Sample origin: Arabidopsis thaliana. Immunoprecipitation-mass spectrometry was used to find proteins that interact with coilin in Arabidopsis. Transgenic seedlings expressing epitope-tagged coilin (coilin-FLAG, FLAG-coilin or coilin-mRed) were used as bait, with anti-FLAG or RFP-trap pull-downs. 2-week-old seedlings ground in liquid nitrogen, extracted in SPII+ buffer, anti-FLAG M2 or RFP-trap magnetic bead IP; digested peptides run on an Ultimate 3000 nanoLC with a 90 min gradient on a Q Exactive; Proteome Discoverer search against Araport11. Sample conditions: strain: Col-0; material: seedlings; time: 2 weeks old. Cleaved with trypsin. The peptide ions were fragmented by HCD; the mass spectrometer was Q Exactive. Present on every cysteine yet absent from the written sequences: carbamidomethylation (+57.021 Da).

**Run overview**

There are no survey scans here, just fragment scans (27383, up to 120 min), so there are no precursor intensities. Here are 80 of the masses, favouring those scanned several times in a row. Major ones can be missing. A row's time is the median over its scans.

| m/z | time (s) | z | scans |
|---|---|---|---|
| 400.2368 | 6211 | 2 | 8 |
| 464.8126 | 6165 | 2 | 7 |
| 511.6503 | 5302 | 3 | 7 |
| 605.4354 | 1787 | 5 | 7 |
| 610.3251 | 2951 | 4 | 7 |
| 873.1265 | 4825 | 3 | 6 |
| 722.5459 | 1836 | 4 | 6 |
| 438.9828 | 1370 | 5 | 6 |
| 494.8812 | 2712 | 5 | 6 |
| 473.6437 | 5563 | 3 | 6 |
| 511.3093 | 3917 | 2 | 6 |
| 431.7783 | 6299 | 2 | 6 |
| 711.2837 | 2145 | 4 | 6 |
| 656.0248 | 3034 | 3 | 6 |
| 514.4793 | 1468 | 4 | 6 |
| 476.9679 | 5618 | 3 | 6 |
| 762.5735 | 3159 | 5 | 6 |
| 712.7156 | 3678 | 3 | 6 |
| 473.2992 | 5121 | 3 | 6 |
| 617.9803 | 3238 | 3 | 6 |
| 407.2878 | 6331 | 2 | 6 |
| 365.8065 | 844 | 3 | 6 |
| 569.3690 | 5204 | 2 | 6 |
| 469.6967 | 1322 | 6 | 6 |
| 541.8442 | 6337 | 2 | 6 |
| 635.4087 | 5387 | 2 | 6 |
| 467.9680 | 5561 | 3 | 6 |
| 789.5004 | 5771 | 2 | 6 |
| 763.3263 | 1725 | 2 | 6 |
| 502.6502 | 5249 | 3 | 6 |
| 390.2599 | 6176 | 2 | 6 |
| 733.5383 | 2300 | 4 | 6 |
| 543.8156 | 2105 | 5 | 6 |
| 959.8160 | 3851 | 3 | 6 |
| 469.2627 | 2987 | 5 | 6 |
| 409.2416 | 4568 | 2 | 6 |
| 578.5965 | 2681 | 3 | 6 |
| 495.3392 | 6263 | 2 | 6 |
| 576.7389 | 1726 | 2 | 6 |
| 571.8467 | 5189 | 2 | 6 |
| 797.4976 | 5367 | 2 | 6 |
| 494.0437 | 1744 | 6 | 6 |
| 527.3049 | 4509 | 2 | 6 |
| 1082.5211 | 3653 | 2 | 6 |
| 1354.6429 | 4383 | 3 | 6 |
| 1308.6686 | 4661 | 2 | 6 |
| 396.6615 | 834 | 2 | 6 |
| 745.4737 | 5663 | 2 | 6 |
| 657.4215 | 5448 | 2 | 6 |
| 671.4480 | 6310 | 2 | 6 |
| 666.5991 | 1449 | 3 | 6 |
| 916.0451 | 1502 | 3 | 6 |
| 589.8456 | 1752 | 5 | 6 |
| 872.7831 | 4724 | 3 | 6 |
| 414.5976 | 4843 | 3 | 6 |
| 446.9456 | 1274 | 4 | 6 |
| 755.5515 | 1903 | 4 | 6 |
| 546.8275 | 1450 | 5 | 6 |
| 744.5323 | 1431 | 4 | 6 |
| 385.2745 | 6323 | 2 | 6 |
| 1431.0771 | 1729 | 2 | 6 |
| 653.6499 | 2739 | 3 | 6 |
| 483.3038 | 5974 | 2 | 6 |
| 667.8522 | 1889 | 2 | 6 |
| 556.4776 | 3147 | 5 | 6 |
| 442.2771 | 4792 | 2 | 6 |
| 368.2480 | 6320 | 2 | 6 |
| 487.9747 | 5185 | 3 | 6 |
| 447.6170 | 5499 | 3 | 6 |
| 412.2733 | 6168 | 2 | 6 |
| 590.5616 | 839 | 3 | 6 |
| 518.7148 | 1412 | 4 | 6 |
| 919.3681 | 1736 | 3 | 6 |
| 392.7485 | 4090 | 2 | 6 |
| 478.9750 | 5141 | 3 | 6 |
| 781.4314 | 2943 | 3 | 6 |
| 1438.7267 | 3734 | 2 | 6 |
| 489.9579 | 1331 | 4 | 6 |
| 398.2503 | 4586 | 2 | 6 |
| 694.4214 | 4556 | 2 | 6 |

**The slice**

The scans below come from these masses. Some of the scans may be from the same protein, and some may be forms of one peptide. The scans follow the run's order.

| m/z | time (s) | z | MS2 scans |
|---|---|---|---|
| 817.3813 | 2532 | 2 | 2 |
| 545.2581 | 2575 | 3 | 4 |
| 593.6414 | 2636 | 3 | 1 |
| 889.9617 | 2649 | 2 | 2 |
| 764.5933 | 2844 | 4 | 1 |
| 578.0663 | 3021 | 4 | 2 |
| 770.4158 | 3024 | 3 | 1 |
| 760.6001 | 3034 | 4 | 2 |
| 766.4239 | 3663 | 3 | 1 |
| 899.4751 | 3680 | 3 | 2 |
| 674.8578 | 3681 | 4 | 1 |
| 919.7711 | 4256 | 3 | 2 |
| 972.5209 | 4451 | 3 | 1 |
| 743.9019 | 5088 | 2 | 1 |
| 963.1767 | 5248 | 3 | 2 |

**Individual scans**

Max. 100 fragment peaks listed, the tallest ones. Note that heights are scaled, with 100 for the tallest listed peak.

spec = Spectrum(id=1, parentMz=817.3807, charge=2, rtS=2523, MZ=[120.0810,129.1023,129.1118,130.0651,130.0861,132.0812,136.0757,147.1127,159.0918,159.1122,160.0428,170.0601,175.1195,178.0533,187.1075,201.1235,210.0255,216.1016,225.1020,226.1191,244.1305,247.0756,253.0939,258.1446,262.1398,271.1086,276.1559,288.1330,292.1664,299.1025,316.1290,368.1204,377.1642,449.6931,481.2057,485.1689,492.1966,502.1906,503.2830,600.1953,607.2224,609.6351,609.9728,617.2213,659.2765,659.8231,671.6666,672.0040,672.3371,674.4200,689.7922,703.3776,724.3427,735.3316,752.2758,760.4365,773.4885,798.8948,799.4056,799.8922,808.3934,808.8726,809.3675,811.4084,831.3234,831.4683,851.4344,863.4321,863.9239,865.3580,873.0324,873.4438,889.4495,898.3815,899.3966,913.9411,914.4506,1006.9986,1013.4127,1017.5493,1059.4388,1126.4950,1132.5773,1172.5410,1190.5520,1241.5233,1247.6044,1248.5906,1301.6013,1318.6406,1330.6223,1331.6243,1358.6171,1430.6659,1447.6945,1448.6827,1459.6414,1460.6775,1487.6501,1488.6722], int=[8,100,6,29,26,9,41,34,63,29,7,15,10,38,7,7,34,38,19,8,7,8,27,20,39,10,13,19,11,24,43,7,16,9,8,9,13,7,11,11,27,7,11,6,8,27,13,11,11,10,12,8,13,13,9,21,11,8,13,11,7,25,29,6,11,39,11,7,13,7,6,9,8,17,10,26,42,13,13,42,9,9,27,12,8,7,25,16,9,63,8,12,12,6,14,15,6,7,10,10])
Annotation:
- 147.1127: y1 +K
- 276.1559: y2 +E
- 503.2830: y5 +GGI
- 760.4365: y7 +TR
- 831.4683: y8 +A
- 1017.5493: y9 +W
- 1132.5773: y10 +D
- 1247.6044: y11 +D
- 1318.6406: y12 +A
- 659.8231: y12²⁺
- 1447.6945: y13 +E
- 724.3427: y13²⁺
- 316.1290: b2 +WE
- 502.1906: b4 +AD
- 617.2213: b5 +D
- 1358.6171: b12
- 1487.6501: b13 +E
- 129.1023: y1-H2O
- 130.0861: y1-NH3
- 258.1446: y2-H2O
- 1301.6013: y12-NH3
- 1430.6659: y13-NH3
- 735.3316: b13-H2O²⁺
- 288.1330: a2
- 1330.6223: a12
- 808.8726: parent-NH3²⁺
- 159.0918: imm(W)
- 809.3675: parent-NH3²⁺+i
- 1331.6243: a12+i
Matches:
* WEADDWATRGGIEK (75%)
* WEADDWATRGGLEK (20%)
Mass alone cannot separate the I and L versions.

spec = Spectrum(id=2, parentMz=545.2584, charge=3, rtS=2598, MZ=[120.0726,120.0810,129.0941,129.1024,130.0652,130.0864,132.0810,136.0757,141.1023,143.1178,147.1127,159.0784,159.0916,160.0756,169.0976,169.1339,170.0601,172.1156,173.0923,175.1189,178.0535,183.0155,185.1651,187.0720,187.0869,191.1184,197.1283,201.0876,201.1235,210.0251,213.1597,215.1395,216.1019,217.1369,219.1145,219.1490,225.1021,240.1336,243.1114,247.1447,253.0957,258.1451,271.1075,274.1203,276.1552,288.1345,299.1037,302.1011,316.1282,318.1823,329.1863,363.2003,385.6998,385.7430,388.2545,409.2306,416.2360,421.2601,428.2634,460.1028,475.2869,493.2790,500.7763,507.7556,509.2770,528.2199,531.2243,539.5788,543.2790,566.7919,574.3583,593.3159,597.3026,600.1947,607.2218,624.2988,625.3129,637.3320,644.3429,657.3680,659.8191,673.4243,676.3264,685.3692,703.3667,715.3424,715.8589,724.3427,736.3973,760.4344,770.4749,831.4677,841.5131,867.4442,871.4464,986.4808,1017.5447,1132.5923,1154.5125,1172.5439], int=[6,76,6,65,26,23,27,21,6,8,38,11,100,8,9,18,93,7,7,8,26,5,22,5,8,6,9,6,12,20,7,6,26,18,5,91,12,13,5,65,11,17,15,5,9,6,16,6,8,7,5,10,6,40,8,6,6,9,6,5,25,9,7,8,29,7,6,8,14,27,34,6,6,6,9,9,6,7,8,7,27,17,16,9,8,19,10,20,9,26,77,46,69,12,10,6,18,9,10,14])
Annotation:
- 147.1127: y1 +K
- 276.1552: y2 +E
- 760.4344: y7
- 831.4677: y8 +A
- 416.2360: y8²⁺
- 1017.5447: y9 +W
- 509.2770: y9²⁺
- 566.7919: y10²⁺ +D
- 624.2988: y11²⁺ +D
- 659.8191: y12²⁺ +A
- 724.3427: y13²⁺ +E
- 316.1282: b2 +WE
- 129.1024: y1-H2O
- 130.0864: y1-NH3
- 258.1451: y2-H2O
- 715.3424: y13-H2O²⁺
- 288.1345: a2
- 539.5788: parent-NH3³⁺
- 159.0916: imm(W)
Matches:
* WEADDWATRGGIEK (75%)
* WEADDWATRGGLEK (20%)
Mass alone cannot separate the I and L versions.

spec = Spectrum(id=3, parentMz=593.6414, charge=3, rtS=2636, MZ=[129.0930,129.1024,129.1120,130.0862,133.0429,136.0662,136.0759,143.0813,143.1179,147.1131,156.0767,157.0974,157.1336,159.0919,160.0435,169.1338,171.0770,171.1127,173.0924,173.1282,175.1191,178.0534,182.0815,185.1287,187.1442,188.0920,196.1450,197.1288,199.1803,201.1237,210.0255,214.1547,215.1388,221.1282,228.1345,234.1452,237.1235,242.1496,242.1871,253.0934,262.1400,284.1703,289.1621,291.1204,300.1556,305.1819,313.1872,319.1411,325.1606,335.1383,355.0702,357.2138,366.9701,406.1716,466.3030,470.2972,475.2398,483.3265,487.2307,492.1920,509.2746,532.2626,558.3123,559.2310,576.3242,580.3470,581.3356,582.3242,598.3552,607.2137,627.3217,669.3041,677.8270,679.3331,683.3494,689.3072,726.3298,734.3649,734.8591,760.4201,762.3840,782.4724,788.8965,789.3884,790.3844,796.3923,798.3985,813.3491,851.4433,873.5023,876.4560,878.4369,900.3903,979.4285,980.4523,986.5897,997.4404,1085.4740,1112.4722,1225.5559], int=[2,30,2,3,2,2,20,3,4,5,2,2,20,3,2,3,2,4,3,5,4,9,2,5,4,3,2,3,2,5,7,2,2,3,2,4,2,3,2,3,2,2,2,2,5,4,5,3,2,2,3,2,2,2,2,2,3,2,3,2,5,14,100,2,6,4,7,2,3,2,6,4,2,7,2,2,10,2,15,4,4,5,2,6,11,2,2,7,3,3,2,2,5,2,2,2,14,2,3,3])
Annotation:
- 147.1131: y1 +K
- 234.1452: y2 +S
- 305.1819: y3 +A
- 509.2746: y5 +GF
- 669.3041: y6 +C
- 726.3298: y7 +G
- 813.3491: y8 +S
- 900.3903: y9 +S
- 997.4404: y10 +P
- 1112.4722: y11 +D
- 1225.5559: y12 +L
- 185.1287: b2 +AI
- 313.1872: b3 +Q
- 782.4724: b7
- 129.1024: y1-H2O
- 130.0862: y1-NH3
- 979.4285: y10-H2O
- 788.8965: y15-H2O²⁺
- 789.3884: y15-NH3²⁺
- 627.3217: b12-NH3²⁺
- 157.1336: a2
- 357.2138: int KLD
- 470.2972: int LKLD
- 483.3265: int IQLK
- 133.0429: imm(C(cam))
Matches:
* AIQLKLDPSSGCGFASK (99%)

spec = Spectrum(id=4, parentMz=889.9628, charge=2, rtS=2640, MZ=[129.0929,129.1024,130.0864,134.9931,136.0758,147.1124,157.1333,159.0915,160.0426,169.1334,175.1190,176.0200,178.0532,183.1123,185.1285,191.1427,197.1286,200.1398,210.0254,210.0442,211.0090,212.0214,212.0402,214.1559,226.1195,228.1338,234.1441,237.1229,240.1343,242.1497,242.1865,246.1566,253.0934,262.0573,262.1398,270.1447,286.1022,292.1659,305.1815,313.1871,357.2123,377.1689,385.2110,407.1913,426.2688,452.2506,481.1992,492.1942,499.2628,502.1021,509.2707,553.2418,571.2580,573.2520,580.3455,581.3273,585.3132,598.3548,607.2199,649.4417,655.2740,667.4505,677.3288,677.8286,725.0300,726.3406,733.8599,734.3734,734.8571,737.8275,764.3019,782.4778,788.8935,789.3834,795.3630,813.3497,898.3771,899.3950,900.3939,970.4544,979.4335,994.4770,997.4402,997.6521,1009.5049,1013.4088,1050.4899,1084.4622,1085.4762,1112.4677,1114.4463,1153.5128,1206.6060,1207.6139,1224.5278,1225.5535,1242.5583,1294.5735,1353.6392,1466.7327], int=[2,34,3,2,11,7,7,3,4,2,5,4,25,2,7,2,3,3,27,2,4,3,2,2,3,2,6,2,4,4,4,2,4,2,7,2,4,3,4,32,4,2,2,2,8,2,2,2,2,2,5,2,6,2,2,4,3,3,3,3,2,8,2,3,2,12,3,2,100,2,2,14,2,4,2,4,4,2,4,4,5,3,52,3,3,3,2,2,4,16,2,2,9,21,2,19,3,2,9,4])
Same neutral mass as scan 3, at another charge and at about the same time. Recurring here: scan 3's y2, y3, y5, y8, y9, y10, y11 and y12.
Annotation:
- 147.1124: y1 +K
- 234.1441: y2 +S
- 305.1815: y3 +A
- 452.2506: y4 +F
- 509.2707: y5 +G
- 813.3497: y8 +SGC
- 900.3939: y9 +S
- 997.4402: y10 +P
- 1112.4677: y11 +D
- 1225.5535: y12 +L
- 1353.6392: y13 +K
- 677.3288: y13²⁺
- 1466.7327: y14 +L
- 185.1285: b2 +AI
- 313.1871: b3 +Q
- 426.2688: b4 +L
- 667.4505: b6 +KL
- 782.4778: b7 +D
- 129.1024: y1-H2O
- 130.0864: y1-NH3
- 979.4335: y10-H2O
- 788.8935: y15-H2O²⁺
- 789.3834: y15-NH3²⁺
- 649.4417: b6-H2O
- 157.1333: a2
- 357.2123: int KLD
- 677.8286: y13²⁺+i
Matches:
* AIQLKLDPSSGCGFASK (99%)

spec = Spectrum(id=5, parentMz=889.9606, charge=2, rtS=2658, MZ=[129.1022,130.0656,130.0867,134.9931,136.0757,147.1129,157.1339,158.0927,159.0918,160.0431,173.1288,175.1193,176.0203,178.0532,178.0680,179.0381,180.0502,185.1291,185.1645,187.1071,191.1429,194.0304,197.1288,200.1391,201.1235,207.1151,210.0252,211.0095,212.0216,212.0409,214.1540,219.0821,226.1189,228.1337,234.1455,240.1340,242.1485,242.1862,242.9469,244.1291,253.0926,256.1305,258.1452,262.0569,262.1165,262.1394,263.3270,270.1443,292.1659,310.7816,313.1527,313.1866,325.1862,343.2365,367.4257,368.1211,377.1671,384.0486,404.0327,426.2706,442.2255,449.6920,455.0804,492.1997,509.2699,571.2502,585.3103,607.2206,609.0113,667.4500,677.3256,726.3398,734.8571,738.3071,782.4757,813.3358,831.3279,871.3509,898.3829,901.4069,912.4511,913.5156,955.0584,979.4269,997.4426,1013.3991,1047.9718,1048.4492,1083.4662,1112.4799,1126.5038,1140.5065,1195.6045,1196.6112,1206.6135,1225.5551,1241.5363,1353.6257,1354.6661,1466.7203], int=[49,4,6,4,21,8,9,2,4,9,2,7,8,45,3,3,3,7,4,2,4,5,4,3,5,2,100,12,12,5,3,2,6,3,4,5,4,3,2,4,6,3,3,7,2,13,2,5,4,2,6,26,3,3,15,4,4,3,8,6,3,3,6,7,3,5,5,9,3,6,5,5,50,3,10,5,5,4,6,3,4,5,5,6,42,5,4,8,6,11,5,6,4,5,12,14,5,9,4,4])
The same neutral mass as scan 3, at another charge and at about the same time. The peaks in common include scan 3's b3, b7, y1, y2, y5, y10, y11 and y12.
Annotation:
- 147.1129: y1 +K
- 234.1455: y2 +S
- 509.2699: y5 +GFA
- 997.4426: y10
- 1112.4799: y11 +D
- 1225.5551: y12 +L
- 1353.6257: y13 +K
- 677.3256: y13²⁺
- 1466.7203: y14 +L
- 185.1291: b2 +AI
- 313.1866: b3 +Q
- 426.2706: b4 +L
- 667.4500: b6 +KL
- 782.4757: b7 +D
- 129.1022: y1-H2O
- 130.0867: y1-NH3
- 979.4269: y10-H2O
- 157.1339: a2
Matches:
* AIQLKLDPSSGCGFASK (99%)

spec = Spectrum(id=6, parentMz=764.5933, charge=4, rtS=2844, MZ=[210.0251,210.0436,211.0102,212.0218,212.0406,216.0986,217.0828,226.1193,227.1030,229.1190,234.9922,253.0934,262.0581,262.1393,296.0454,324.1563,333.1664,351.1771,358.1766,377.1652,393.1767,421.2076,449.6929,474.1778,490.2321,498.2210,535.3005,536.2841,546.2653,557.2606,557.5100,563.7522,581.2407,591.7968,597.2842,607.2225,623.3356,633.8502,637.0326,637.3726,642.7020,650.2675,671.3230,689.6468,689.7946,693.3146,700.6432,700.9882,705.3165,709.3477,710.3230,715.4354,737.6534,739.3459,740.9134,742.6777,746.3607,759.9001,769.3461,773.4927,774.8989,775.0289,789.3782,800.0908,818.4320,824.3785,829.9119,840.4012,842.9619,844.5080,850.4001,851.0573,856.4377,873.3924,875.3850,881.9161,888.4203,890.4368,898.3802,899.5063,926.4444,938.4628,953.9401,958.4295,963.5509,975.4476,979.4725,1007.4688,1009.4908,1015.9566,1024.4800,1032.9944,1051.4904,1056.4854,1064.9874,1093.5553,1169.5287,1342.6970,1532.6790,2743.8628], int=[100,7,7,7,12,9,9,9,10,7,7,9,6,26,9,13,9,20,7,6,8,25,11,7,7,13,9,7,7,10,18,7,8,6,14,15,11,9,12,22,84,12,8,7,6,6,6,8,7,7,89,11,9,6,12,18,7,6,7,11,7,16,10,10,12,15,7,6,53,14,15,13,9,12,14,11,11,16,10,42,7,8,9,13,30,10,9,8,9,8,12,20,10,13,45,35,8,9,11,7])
Annotation:
- 1009.4908: y18²⁺
- 351.1771: b3 +VNH
- 498.2210: b4 +M(ox)
- 597.2842: b5 +V
- 875.3850: b7 +YD
- 650.2675: b10²⁺ +YCT
- 1064.9874: b17²⁺
- 710.3230: b17³⁺
- 742.6777: b18³⁺ +P
- 775.0289: b19³⁺ +P
- 850.4001: b21³⁺ +PE
- 975.4476: b25³⁺
- 333.1664: b3-H2O
- 958.4295: b15-NH3²⁺
- 1056.4854: b17-NH3²⁺
- 216.0986: int SAG
- 324.1563: int PPE
- 581.2407: int PPPEC
Matches:
* VNHM(ox)VYDYCTDKSRFPVPPPECSAGI (90%)

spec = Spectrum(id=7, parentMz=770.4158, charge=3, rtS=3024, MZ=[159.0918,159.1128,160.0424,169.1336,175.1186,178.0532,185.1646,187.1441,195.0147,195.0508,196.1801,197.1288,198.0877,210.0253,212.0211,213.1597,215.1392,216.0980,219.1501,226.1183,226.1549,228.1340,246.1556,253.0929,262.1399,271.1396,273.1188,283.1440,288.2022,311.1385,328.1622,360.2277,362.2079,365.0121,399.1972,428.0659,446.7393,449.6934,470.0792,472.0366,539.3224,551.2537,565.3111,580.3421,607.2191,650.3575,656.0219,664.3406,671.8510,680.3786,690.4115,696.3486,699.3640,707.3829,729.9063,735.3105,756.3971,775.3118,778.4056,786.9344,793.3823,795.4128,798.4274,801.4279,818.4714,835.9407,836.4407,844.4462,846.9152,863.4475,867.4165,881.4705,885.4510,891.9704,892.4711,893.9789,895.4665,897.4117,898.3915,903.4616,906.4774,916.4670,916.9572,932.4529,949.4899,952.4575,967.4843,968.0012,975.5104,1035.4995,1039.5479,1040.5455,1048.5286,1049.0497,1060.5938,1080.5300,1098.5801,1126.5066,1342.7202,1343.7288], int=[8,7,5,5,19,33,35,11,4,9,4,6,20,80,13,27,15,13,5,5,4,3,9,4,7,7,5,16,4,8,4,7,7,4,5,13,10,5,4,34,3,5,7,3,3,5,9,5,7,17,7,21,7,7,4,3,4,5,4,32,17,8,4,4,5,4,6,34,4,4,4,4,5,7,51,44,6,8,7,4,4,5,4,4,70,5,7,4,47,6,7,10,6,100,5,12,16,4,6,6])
Annotation:
- 175.1186: y1 +R
- 246.1556: y2 +A
- 680.3786: y11²⁺
- 729.9063: y12²⁺ +V
- 786.9344: y13²⁺ +N
- 844.4462: y14²⁺ +D
- 893.9789: y15²⁺ +V
- 975.5104: y16²⁺ +Y
- 1049.0497: y17²⁺ +F
- 1098.5801: y18²⁺ +V
- 213.1597: b2 +IV
- 360.2277: b3 +F
- 1342.7202: y11-NH3
- 835.9407: y14-NH3²⁺
- 650.3575: b11-NH3²⁺
- 185.1646: a2
- 836.4407: y14-NH3²⁺+i
- 1343.7288: y11-NH3+i
Matches:
* IVFYVDNVPIRVYKNNEAR (99%)

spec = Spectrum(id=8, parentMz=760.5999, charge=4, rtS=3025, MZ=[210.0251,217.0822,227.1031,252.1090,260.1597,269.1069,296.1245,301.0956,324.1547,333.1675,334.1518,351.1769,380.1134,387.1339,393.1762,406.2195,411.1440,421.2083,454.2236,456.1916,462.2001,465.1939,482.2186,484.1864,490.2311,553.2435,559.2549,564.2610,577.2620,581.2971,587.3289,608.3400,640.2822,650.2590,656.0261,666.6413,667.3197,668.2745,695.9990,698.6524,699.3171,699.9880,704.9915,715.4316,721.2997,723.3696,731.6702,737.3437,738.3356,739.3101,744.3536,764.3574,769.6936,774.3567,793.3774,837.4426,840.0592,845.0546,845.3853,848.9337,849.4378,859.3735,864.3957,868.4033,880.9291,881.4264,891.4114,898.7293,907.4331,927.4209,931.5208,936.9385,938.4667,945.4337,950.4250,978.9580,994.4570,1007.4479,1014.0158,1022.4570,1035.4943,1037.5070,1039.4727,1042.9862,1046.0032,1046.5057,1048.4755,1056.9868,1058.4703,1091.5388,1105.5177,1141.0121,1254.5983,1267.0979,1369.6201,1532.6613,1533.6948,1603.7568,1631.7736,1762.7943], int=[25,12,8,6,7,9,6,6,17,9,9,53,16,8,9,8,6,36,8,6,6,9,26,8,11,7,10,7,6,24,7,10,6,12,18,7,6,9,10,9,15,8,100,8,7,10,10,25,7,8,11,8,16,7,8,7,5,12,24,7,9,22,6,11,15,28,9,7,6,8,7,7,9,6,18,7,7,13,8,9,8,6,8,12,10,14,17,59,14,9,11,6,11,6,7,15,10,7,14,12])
Compared with scan 6, this peptide measures about 15.97 Da lighter. Recurring here: scan 6's b3. Moved by the same mass, divided by the ion's charge: scan 6's b5 to 581.2971, b17²⁺ to 1056.9868, b17³⁺ to 704.9915, b18³⁺ to 737.3437, b19³⁺ to 769.6936.
Annotation:
- 260.1597: y3 +AGI
- 927.4209: y9
- 351.1769: b3 +VNH
- 482.2186: b4 +M
- 581.2971: b5 +V
- 744.3536: b6 +Y
- 859.3735: b7 +D
- 1022.4570: b8 +Y
- 1007.4479: b16²⁺
- 1056.9868: b17²⁺ +V
- 704.9915: b17³⁺
- 1105.5177: b18²⁺ +P
- 737.3437: b18³⁺
- 769.6936: b19³⁺ +P
- 1267.0979: b21²⁺ +PE
- 845.0546: b21³⁺
- 333.1675: b3-H2O
- 334.1518: b3-NH3
- 465.1939: b4-NH3
- 564.2610: b5-NH3
- 950.4250: b15-NH3²⁺
- 1048.4755: b17-NH3²⁺
- 454.2236: a4
- 324.1547: int PPE
- 387.1339: int PEC
- 421.2083: int PPPE
- 484.1864: int PPEC
- 668.2745: int PPPECS
- 845.3853: b21³⁺+i
Matches:
* VNHMVYDYCTDKSRFPVPPPECSAGI (90%)

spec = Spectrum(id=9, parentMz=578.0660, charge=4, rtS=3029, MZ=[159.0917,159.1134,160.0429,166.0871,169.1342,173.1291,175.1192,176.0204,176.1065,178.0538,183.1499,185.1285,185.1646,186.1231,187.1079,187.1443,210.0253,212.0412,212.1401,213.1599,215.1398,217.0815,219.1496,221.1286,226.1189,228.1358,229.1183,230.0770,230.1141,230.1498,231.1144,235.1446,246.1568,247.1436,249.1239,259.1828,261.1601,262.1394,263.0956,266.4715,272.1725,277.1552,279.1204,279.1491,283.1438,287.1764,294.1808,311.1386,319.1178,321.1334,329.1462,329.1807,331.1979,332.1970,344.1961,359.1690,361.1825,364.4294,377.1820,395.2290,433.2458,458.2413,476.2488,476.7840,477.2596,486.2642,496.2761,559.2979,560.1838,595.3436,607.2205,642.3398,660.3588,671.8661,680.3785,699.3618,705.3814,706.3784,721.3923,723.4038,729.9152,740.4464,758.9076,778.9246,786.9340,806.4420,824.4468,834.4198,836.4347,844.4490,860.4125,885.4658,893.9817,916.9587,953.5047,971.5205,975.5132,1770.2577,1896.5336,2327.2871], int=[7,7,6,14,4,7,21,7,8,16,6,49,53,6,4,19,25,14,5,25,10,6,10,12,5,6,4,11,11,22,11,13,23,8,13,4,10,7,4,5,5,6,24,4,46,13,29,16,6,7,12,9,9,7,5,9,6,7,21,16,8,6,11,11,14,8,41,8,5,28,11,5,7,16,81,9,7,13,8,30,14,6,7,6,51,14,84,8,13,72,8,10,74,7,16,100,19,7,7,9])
Same neutral mass as scan 7, in a different charge state and at about the same time. Shared peaks include scan 7's y1, y2, y11²⁺, y12²⁺, y13²⁺, y14²⁺, y15²⁺ and y16²⁺.
Annotation:
- 175.1192: y1 +R
- 246.1568: y2 +A
- 680.3785: y11²⁺
- 729.9152: y12²⁺ +V
- 786.9340: y13²⁺ +N
- 844.4490: y14²⁺ +D
- 893.9817: y15²⁺ +V
- 975.5132: y16²⁺ +Y
- 213.1599: b2 +IV
- 671.8661: y11-NH3²⁺
- 885.4658: y15-NH3²⁺
- 185.1646: a2
- 329.1462: int VDN
Matches:
* IVFYVDNVPIRVYKNNEAR (99%)
Probable second peptide in the scan: ALFTQVTTKF/2 at m/z 578.32, with y1 166.0871, b2 185.1285, y2 294.1808, b3 332.1970, y3 395.2290, b4 433.2458, y4 496.2761, y5 595.3436, y6 723.4038, y7 824.4468, y8 971.5205

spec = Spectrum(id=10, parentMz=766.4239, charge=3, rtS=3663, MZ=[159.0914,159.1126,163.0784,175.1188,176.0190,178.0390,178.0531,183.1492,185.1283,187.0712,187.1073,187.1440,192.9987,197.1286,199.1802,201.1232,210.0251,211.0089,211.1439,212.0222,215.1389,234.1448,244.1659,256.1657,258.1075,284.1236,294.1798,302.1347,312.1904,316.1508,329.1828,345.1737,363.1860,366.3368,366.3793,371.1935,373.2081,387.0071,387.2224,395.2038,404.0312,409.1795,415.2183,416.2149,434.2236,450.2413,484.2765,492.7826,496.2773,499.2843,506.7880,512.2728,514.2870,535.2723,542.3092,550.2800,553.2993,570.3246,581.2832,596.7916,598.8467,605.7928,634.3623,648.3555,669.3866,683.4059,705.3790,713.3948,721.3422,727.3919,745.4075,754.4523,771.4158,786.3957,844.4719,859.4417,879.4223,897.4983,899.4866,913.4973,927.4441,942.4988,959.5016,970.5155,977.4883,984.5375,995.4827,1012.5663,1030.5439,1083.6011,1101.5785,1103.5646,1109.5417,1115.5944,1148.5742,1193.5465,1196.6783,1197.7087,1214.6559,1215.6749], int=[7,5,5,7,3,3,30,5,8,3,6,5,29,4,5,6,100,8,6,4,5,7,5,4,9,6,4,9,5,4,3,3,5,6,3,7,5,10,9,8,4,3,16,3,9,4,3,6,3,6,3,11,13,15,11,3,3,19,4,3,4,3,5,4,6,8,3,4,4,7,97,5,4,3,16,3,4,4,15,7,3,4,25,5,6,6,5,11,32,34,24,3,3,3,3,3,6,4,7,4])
Annotation:
- 234.1448: y2 +SK
- 363.1860: y3 +E
- 434.2236: y4 +A
- 535.2723: y5 +T
- 648.3555: y6 +L
- 745.4075: y7 +P
- 373.2081: y7²⁺
- 844.4719: y8 +V
- 959.5016: y9 +D
- 1030.5439: y10 +A
- 1101.5785: y11 +A
- 1214.6559: y12 +L
- 187.1073: b2 +VS
- 302.1347: b3 +D
- 415.2183: b4 +I
- 514.2870: b5 +V
- 771.4158: b7 +KE
- 899.4866: b8 +Q
- 450.2413: b8²⁺
- 1012.5663: b9 +L
- 506.7880: b9²⁺
- 1083.6011: b10 +A
- 542.3092: b10²⁺
- 1196.6783: b11 +L
- 598.8467: b11²⁺
- 634.3623: b12²⁺ +A
- 727.3919: b14²⁺ +AD
- 345.1737: y3-H2O
- 416.2149: y4-H2O
- 284.1236: b3-H2O
- 496.2773: b5-H2O
- 159.1126: a2
- 387.2224: a4
- 183.1492: int PL-CO
- 185.1283: int LA
- 187.0712: int AD
- 187.1440: int LT-CO
- 197.1286: int VP
- 211.1439: int PL
- 215.1389: int LT
- 256.1657: int ALA
- 258.1075: int EQ
- 294.1798: int PLT-H2O
- 312.1904: int PLT
- 316.1508: int SDI
- 371.1935: int EQL
- 499.2843: int KEQL
- 512.2728: int PLTAE
Matches:
* VSDIVKEQLALAADVPLTAESK (99%)

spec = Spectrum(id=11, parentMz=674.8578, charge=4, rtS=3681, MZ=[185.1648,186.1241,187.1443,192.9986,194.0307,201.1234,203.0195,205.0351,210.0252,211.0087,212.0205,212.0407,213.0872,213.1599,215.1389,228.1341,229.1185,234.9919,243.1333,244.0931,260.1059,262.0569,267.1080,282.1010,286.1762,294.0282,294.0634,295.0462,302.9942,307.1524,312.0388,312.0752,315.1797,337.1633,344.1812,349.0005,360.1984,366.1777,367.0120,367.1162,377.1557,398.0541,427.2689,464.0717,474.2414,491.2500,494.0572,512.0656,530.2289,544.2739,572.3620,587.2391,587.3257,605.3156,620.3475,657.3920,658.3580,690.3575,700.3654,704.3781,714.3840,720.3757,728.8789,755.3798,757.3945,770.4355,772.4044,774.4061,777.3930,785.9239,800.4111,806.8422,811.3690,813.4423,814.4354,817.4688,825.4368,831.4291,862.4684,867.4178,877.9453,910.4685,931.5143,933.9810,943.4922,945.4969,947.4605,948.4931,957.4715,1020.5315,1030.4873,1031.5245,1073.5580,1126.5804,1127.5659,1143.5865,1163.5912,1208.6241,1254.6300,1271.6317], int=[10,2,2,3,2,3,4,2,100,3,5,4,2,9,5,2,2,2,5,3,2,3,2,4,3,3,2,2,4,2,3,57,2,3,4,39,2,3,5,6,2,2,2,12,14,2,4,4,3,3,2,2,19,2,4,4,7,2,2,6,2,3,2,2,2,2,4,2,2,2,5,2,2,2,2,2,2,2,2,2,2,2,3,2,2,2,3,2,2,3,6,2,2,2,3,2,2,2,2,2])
Annotation:
- 360.1984: y3 +NAR
- 474.2414: y4 +N
- 587.3257: y5 +L
- 658.3580: y6 +A
- 772.4044: y7 +N
- 1030.4873: y10 +GSN
- 1143.5865: y11 +L
- 1271.6317: y12 +Q
- 700.3654: y13²⁺ +K
- 728.8789: y14²⁺ +G
- 1020.5315: y20²⁺
- 704.3781: y21³⁺ +A
- 213.1599: b2 +IV
- 714.3840: b7
- 813.4423: b8 +V
- 1127.5659: b11 +ENA
- 862.4684: b17²⁺
- 755.3798: y7-NH3
- 1126.5804: y11-NH3
- 1254.6300: y12-NH3
- 720.3757: y14-NH3²⁺
- 933.9810: y18-NH3²⁺
- 825.4368: b16-NH3²⁺
- 185.1648: a2
- 228.1341: int AGV
- 260.1059: int MAG
- 427.2689: int LGKQ
Matches:
* IVLEMAGVENALGKQLGSNNALNNAR (99%)

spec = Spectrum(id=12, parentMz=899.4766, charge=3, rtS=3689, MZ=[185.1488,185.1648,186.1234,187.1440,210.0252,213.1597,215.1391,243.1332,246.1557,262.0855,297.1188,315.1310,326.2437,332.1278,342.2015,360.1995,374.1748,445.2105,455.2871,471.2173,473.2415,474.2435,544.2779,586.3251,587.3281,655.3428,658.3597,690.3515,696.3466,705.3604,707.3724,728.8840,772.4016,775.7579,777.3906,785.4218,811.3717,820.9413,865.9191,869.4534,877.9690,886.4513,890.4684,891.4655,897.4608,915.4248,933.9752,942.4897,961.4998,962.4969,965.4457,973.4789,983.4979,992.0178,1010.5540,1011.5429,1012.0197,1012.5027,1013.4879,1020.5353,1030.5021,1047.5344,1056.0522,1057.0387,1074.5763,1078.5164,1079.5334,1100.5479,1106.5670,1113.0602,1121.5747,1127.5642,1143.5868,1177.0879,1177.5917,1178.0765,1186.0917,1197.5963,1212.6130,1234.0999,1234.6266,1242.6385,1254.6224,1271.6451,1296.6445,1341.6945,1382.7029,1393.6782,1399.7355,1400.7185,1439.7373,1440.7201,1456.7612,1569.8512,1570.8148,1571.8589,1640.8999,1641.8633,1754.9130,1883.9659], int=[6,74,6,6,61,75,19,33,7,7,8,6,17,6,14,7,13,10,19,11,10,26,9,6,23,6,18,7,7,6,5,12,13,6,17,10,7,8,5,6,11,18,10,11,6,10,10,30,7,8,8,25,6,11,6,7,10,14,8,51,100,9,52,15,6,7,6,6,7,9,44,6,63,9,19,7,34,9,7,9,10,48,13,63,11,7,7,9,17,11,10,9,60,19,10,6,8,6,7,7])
Same neutral mass as scan 11, in a different charge state and at about the same time. Recurring here: that scan's y5, y6, y7, y10, y11, y12, y14²⁺ and y20²⁺.
Annotation:
- 246.1557: y2 +AR
- 360.1995: y3 +N
- 474.2435: y4 +N
- 587.3281: y5 +L
- 658.3597: y6 +A
- 772.4016: y7 +N
- 886.4513: y8 +N
- 973.4789: y9 +S
- 1030.5021: y10 +G
- 1143.5868: y11 +L
- 1271.6451: y12 +Q
- 1399.7355: y13 +K
- 1456.7612: y14 +G
- 728.8840: y14²⁺
- 1569.8512: y15 +L
- 785.4218: y15²⁺
- 1640.8999: y16 +A
- 820.9413: y16²⁺
- 1754.9130: y17 +N
- 877.9690: y17²⁺
- 1883.9659: y18 +E
- 992.0178: y19²⁺ +V
- 1020.5353: y20²⁺ +G
- 1056.0522: y21²⁺ +A
- 1121.5747: y22²⁺ +M
- 1186.0917: y23²⁺ +E
- 1242.6385: y24²⁺ +L
- 213.1597: b2 +IV
- 326.2437: b3 +L
- 455.2871: b4 +E
- 586.3251: b5 +M
- 942.4897: b9
- 1127.5642: b11 +NA
- 1012.5027: y10-H2O
- 1013.4879: y10-NH3
- 1254.6224: y12-NH3
- 1382.7029: y13-NH3
- 1439.7373: y14-NH3
- 869.4534: y17-NH3²⁺
- 933.9752: y18-NH3²⁺
- 983.4979: y19-NH3²⁺
- 1011.5429: y20-H2O²⁺
- 1012.0197: y20-NH3²⁺
- 1047.5344: y21-NH3²⁺
- 1113.0602: y22-NH3²⁺
- 1177.0879: y23-H2O²⁺
- 1177.5917: y23-NH3²⁺
- 1234.0999: y24-NH3²⁺
- 897.4608: b18-NH3²⁺
- 185.1648: a2
- 186.1234: int GK
- 215.1391: int LE-CO
- 243.1332: int LE
- 297.1188: int ENA-H2O
- 315.1310: int ENA
- 332.1278: int EMA
- 342.2015: int VLE
- 374.1748: int LEM
- 445.2105: int LEMA
- 473.2415: int VLEM
Matches:
* IVLEMAGVENALGKQLGSNNALNNAR (99%)

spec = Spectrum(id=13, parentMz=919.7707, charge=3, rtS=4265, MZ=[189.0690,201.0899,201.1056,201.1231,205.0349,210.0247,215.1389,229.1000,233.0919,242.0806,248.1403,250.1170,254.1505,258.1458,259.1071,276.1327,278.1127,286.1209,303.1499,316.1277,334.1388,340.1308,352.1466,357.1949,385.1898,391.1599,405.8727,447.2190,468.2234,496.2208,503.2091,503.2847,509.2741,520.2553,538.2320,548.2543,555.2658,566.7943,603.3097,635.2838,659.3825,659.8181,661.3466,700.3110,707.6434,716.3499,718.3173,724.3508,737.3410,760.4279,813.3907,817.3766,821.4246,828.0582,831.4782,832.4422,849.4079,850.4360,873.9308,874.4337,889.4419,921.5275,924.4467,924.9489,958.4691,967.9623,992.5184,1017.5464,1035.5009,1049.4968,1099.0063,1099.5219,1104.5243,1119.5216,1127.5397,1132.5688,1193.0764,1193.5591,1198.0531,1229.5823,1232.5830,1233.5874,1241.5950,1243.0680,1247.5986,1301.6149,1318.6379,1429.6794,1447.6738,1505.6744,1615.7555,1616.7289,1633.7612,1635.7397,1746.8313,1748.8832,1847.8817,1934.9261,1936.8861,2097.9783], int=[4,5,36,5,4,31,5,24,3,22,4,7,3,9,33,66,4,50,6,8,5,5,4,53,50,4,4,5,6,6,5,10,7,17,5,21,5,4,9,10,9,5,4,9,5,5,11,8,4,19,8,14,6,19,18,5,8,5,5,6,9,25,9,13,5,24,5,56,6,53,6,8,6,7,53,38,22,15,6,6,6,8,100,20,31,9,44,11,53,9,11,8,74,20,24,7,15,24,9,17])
Annotation:
- 503.2847: y5
- 659.3825: y6 +R
- 760.4279: y7 +T
- 831.4782: y8 +A
- 1017.5464: y9 +W
- 509.2741: y9²⁺
- 1132.5688: y10 +D
- 566.7943: y10²⁺
- 1247.5986: y11 +D
- 1318.6379: y12 +A
- 659.8181: y12²⁺
- 1447.6738: y13 +E
- 724.3508: y13²⁺
- 1633.7612: y14 +W
- 817.3766: y14²⁺
- 1746.8313: y15 +L
- 873.9308: y15²⁺
- 1847.8817: y16 +T
- 924.4467: y16²⁺
- 1934.9261: y17 +S
- 967.9623: y17²⁺
- 2097.9783: y18 +Y
- 1049.4968: y18²⁺
- 1127.5397: y20²⁺ +GV
- 1193.0764: y21²⁺ +M
- 828.0582: y22³⁺ +P
- 276.1327: b2 +FQ
- 1241.5950: b22²⁺
- 258.1458: y2-H2O
- 1229.5823: y11-H2O
- 1301.6149: y12-NH3
- 1429.6794: y13-H2O
- 1615.7555: y14-H2O
- 1616.7289: y14-NH3
- 259.1071: b2-NH3
- 1119.5216: b19-NH3²⁺
- 1232.5830: b22-H2O²⁺
- 248.1403: a2
- 189.0690: int MG
- 201.1056: int PM-CO
- 215.1389: int TL
- 229.1000: int PM
- 286.1209: int PMG
- 316.1277: int WE
- 334.1388: int YST-H2O
- 352.1466: int YST
- 385.1898: int PMGV
- 548.2543: int PMGVY
- 635.2838: int PMGVYS
- 874.4337: y15²⁺+i
- 924.9489: y16²⁺+i
Matches:
* FQPMGVYSTLWEADDWATRGGIEK (99%)

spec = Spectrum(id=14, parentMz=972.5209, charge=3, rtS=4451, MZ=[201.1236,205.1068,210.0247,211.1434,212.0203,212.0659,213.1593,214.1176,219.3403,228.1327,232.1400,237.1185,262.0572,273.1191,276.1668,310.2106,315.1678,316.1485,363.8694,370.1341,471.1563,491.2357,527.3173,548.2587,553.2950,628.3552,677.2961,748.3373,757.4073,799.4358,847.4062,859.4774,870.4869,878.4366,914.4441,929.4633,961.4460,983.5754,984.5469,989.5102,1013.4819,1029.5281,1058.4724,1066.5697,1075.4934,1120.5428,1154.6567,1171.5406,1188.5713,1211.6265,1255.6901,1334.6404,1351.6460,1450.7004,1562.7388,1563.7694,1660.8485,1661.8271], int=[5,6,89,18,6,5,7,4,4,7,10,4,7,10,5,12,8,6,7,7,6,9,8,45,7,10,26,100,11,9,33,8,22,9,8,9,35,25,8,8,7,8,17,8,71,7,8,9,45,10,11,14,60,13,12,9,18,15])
Annotation:
- 232.1400: y2 +GR
- 491.2357: y4 +CV
- 548.2587: y5 +G
- 677.2961: y6 +E
- 748.3373: y7 +A
- 847.4062: y8 +V
- 961.4460: y9 +N
- 1075.4934: y10 +N
- 1188.5713: y11 +L
- 1351.6460: y12 +Y
- 1450.7004: y13 +V
- 1563.7694: y14 +L
- 1660.8485: y15 +P
- 527.3173: b5
- 628.3552: b6 +T
- 757.4073: b7 +E
- 870.4869: b8 +L
- 983.5754: b9 +I
- 1154.6567: b11 +GN
- 1255.6901: b12 +T
- 1058.4724: y10-NH3
- 1171.5406: y11-NH3
- 929.4633: y17-H2O²⁺
- 201.1236: int VT
- 211.1434: int PL
- 213.1593: int LV
- 214.1176: int NV
- 228.1327: int LN
- 273.1191: int GNT
- 310.2106: int PLV
- 315.1678: int AKD
- 316.1485: int DVT
Matches:
* IAKDVTELIGNTPLVYLNNVAEGCVGR (90%)

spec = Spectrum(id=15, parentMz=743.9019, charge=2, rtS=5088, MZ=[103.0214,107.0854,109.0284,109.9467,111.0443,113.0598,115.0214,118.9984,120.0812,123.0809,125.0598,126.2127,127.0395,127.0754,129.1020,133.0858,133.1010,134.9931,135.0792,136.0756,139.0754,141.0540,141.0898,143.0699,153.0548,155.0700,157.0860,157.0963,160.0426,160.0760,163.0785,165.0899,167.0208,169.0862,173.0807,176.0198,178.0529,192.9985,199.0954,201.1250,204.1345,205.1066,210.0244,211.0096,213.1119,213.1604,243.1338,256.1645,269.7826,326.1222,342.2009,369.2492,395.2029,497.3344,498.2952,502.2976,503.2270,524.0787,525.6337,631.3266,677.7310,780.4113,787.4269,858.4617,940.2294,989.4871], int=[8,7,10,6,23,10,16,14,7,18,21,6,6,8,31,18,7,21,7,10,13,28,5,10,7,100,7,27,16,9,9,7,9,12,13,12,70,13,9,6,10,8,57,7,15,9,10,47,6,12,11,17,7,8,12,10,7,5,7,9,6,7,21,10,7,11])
Annotation:
- 204.1345: y2 +GK
- 502.2976: y5 +NAL
- 787.4269: y8 +GVE
- 858.4617: y9 +A
- 157.0963: b1 +(carb)-I
- 256.1645: b2 +V
- 369.2492: b3 +L
- 498.2952: b4 +E
- 129.1020: a1
Matches:
* (carb)-IVLEMAGVENALGK (90%)

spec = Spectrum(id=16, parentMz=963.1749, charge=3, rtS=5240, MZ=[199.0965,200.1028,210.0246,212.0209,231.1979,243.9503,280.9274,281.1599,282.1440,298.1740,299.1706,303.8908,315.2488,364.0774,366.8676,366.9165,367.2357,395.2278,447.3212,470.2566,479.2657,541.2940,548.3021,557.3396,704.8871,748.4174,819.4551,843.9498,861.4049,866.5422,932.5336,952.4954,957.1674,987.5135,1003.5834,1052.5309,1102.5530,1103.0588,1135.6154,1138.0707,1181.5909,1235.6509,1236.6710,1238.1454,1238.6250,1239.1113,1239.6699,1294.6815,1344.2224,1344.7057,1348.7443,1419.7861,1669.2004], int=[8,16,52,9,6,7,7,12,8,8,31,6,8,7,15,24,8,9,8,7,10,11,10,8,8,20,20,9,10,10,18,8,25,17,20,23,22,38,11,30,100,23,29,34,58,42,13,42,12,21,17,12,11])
Annotation:
- 843.9498: y14²⁺
- 987.5135: y17²⁺ +ASE
- 1102.5530: y19²⁺ +TE
- 1138.0707: y20²⁺ +A
- 1181.5909: y21²⁺ +S
- 1238.1454: y22²⁺ +L
- 1294.6815: y23²⁺ +L
- 1344.2224: y24²⁺ +V
- 200.1028: b2 +QA
- 299.1706: b3 +V
- 281.1599: b3-H2O
- 282.1440: b3-NH3
- 395.2278: b4-NH3
- 957.1674: parent-NH3³⁺
- 1103.0588: y19²⁺+i
Matches:
* QAVLLSATEASEMILRVDEIITCAPR via the M+1 peak (90%)

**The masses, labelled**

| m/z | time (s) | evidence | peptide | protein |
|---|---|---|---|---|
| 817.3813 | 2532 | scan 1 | WEADDWATRGGIEK (I or L uncertain) | XTH7 (or a close relative) |
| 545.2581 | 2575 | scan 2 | WEADDWATRGGIEK (I or L uncertain) | XTH7 (or a close relative) |
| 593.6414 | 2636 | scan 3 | AIQLKLDPSSGCGFASK | XTH7 |
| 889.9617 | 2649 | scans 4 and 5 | AIQLKLDPSSGCGFASK | XTH7 |
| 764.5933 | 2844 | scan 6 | VNHM(ox)VYDYCTDKSRFPVPPPECSAGI | XTH7 |
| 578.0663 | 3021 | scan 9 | IVFYVDNVPIRVYKNNEAR | XTH7 |
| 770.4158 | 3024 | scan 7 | IVFYVDNVPIRVYKNNEAR | XTH7 |
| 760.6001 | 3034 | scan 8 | VNHMVYDYCTDKSRFPVPPPECSAGI | XTH7 |
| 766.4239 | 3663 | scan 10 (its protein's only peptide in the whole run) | VSDIVKEQLALAADVPLTAESK | ACP4 (rests on one peptide) |
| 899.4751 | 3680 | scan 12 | IVLEMAGVENALGKQLGSNNALNNAR | rps5 |
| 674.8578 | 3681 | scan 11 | IVLEMAGVENALGKQLGSNNALNNAR | rps5 |
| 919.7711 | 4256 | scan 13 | FQPMGVYSTLWEADDWATRGGIEK | XTH7 |
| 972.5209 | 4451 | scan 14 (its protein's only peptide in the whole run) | IAKDVTELIGNTPLVYLNNVAEGCVGR | OASA1 (rests on one peptide) |
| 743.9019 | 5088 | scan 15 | (carb)-IVLEMAGVENALGK | rps5 |
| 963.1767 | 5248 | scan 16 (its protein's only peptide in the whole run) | QAVLLSATEASEMILRVDEIITCAPR via the M+1 peak | CCT2 (rests on one peptide) |

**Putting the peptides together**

- Scans 1, 2, 3, 4, 5, 6, 7, 8, 9 and 13: 5 peptides of Probable xyloglucan endotransglucosylase/hydrolase protein 7 (XTH7, Q8LER3). These scans cover residues 55-71, 163-181, 188-211 and 268-293 of its 293 residues. 1 of the peptides could also come from a close relative.
- Scans 11, 12 and 15: 2 peptides of Small ribosomal subunit protein uS5c (rps5, P93014). These scans cover residues 250-275 of its 303 residues.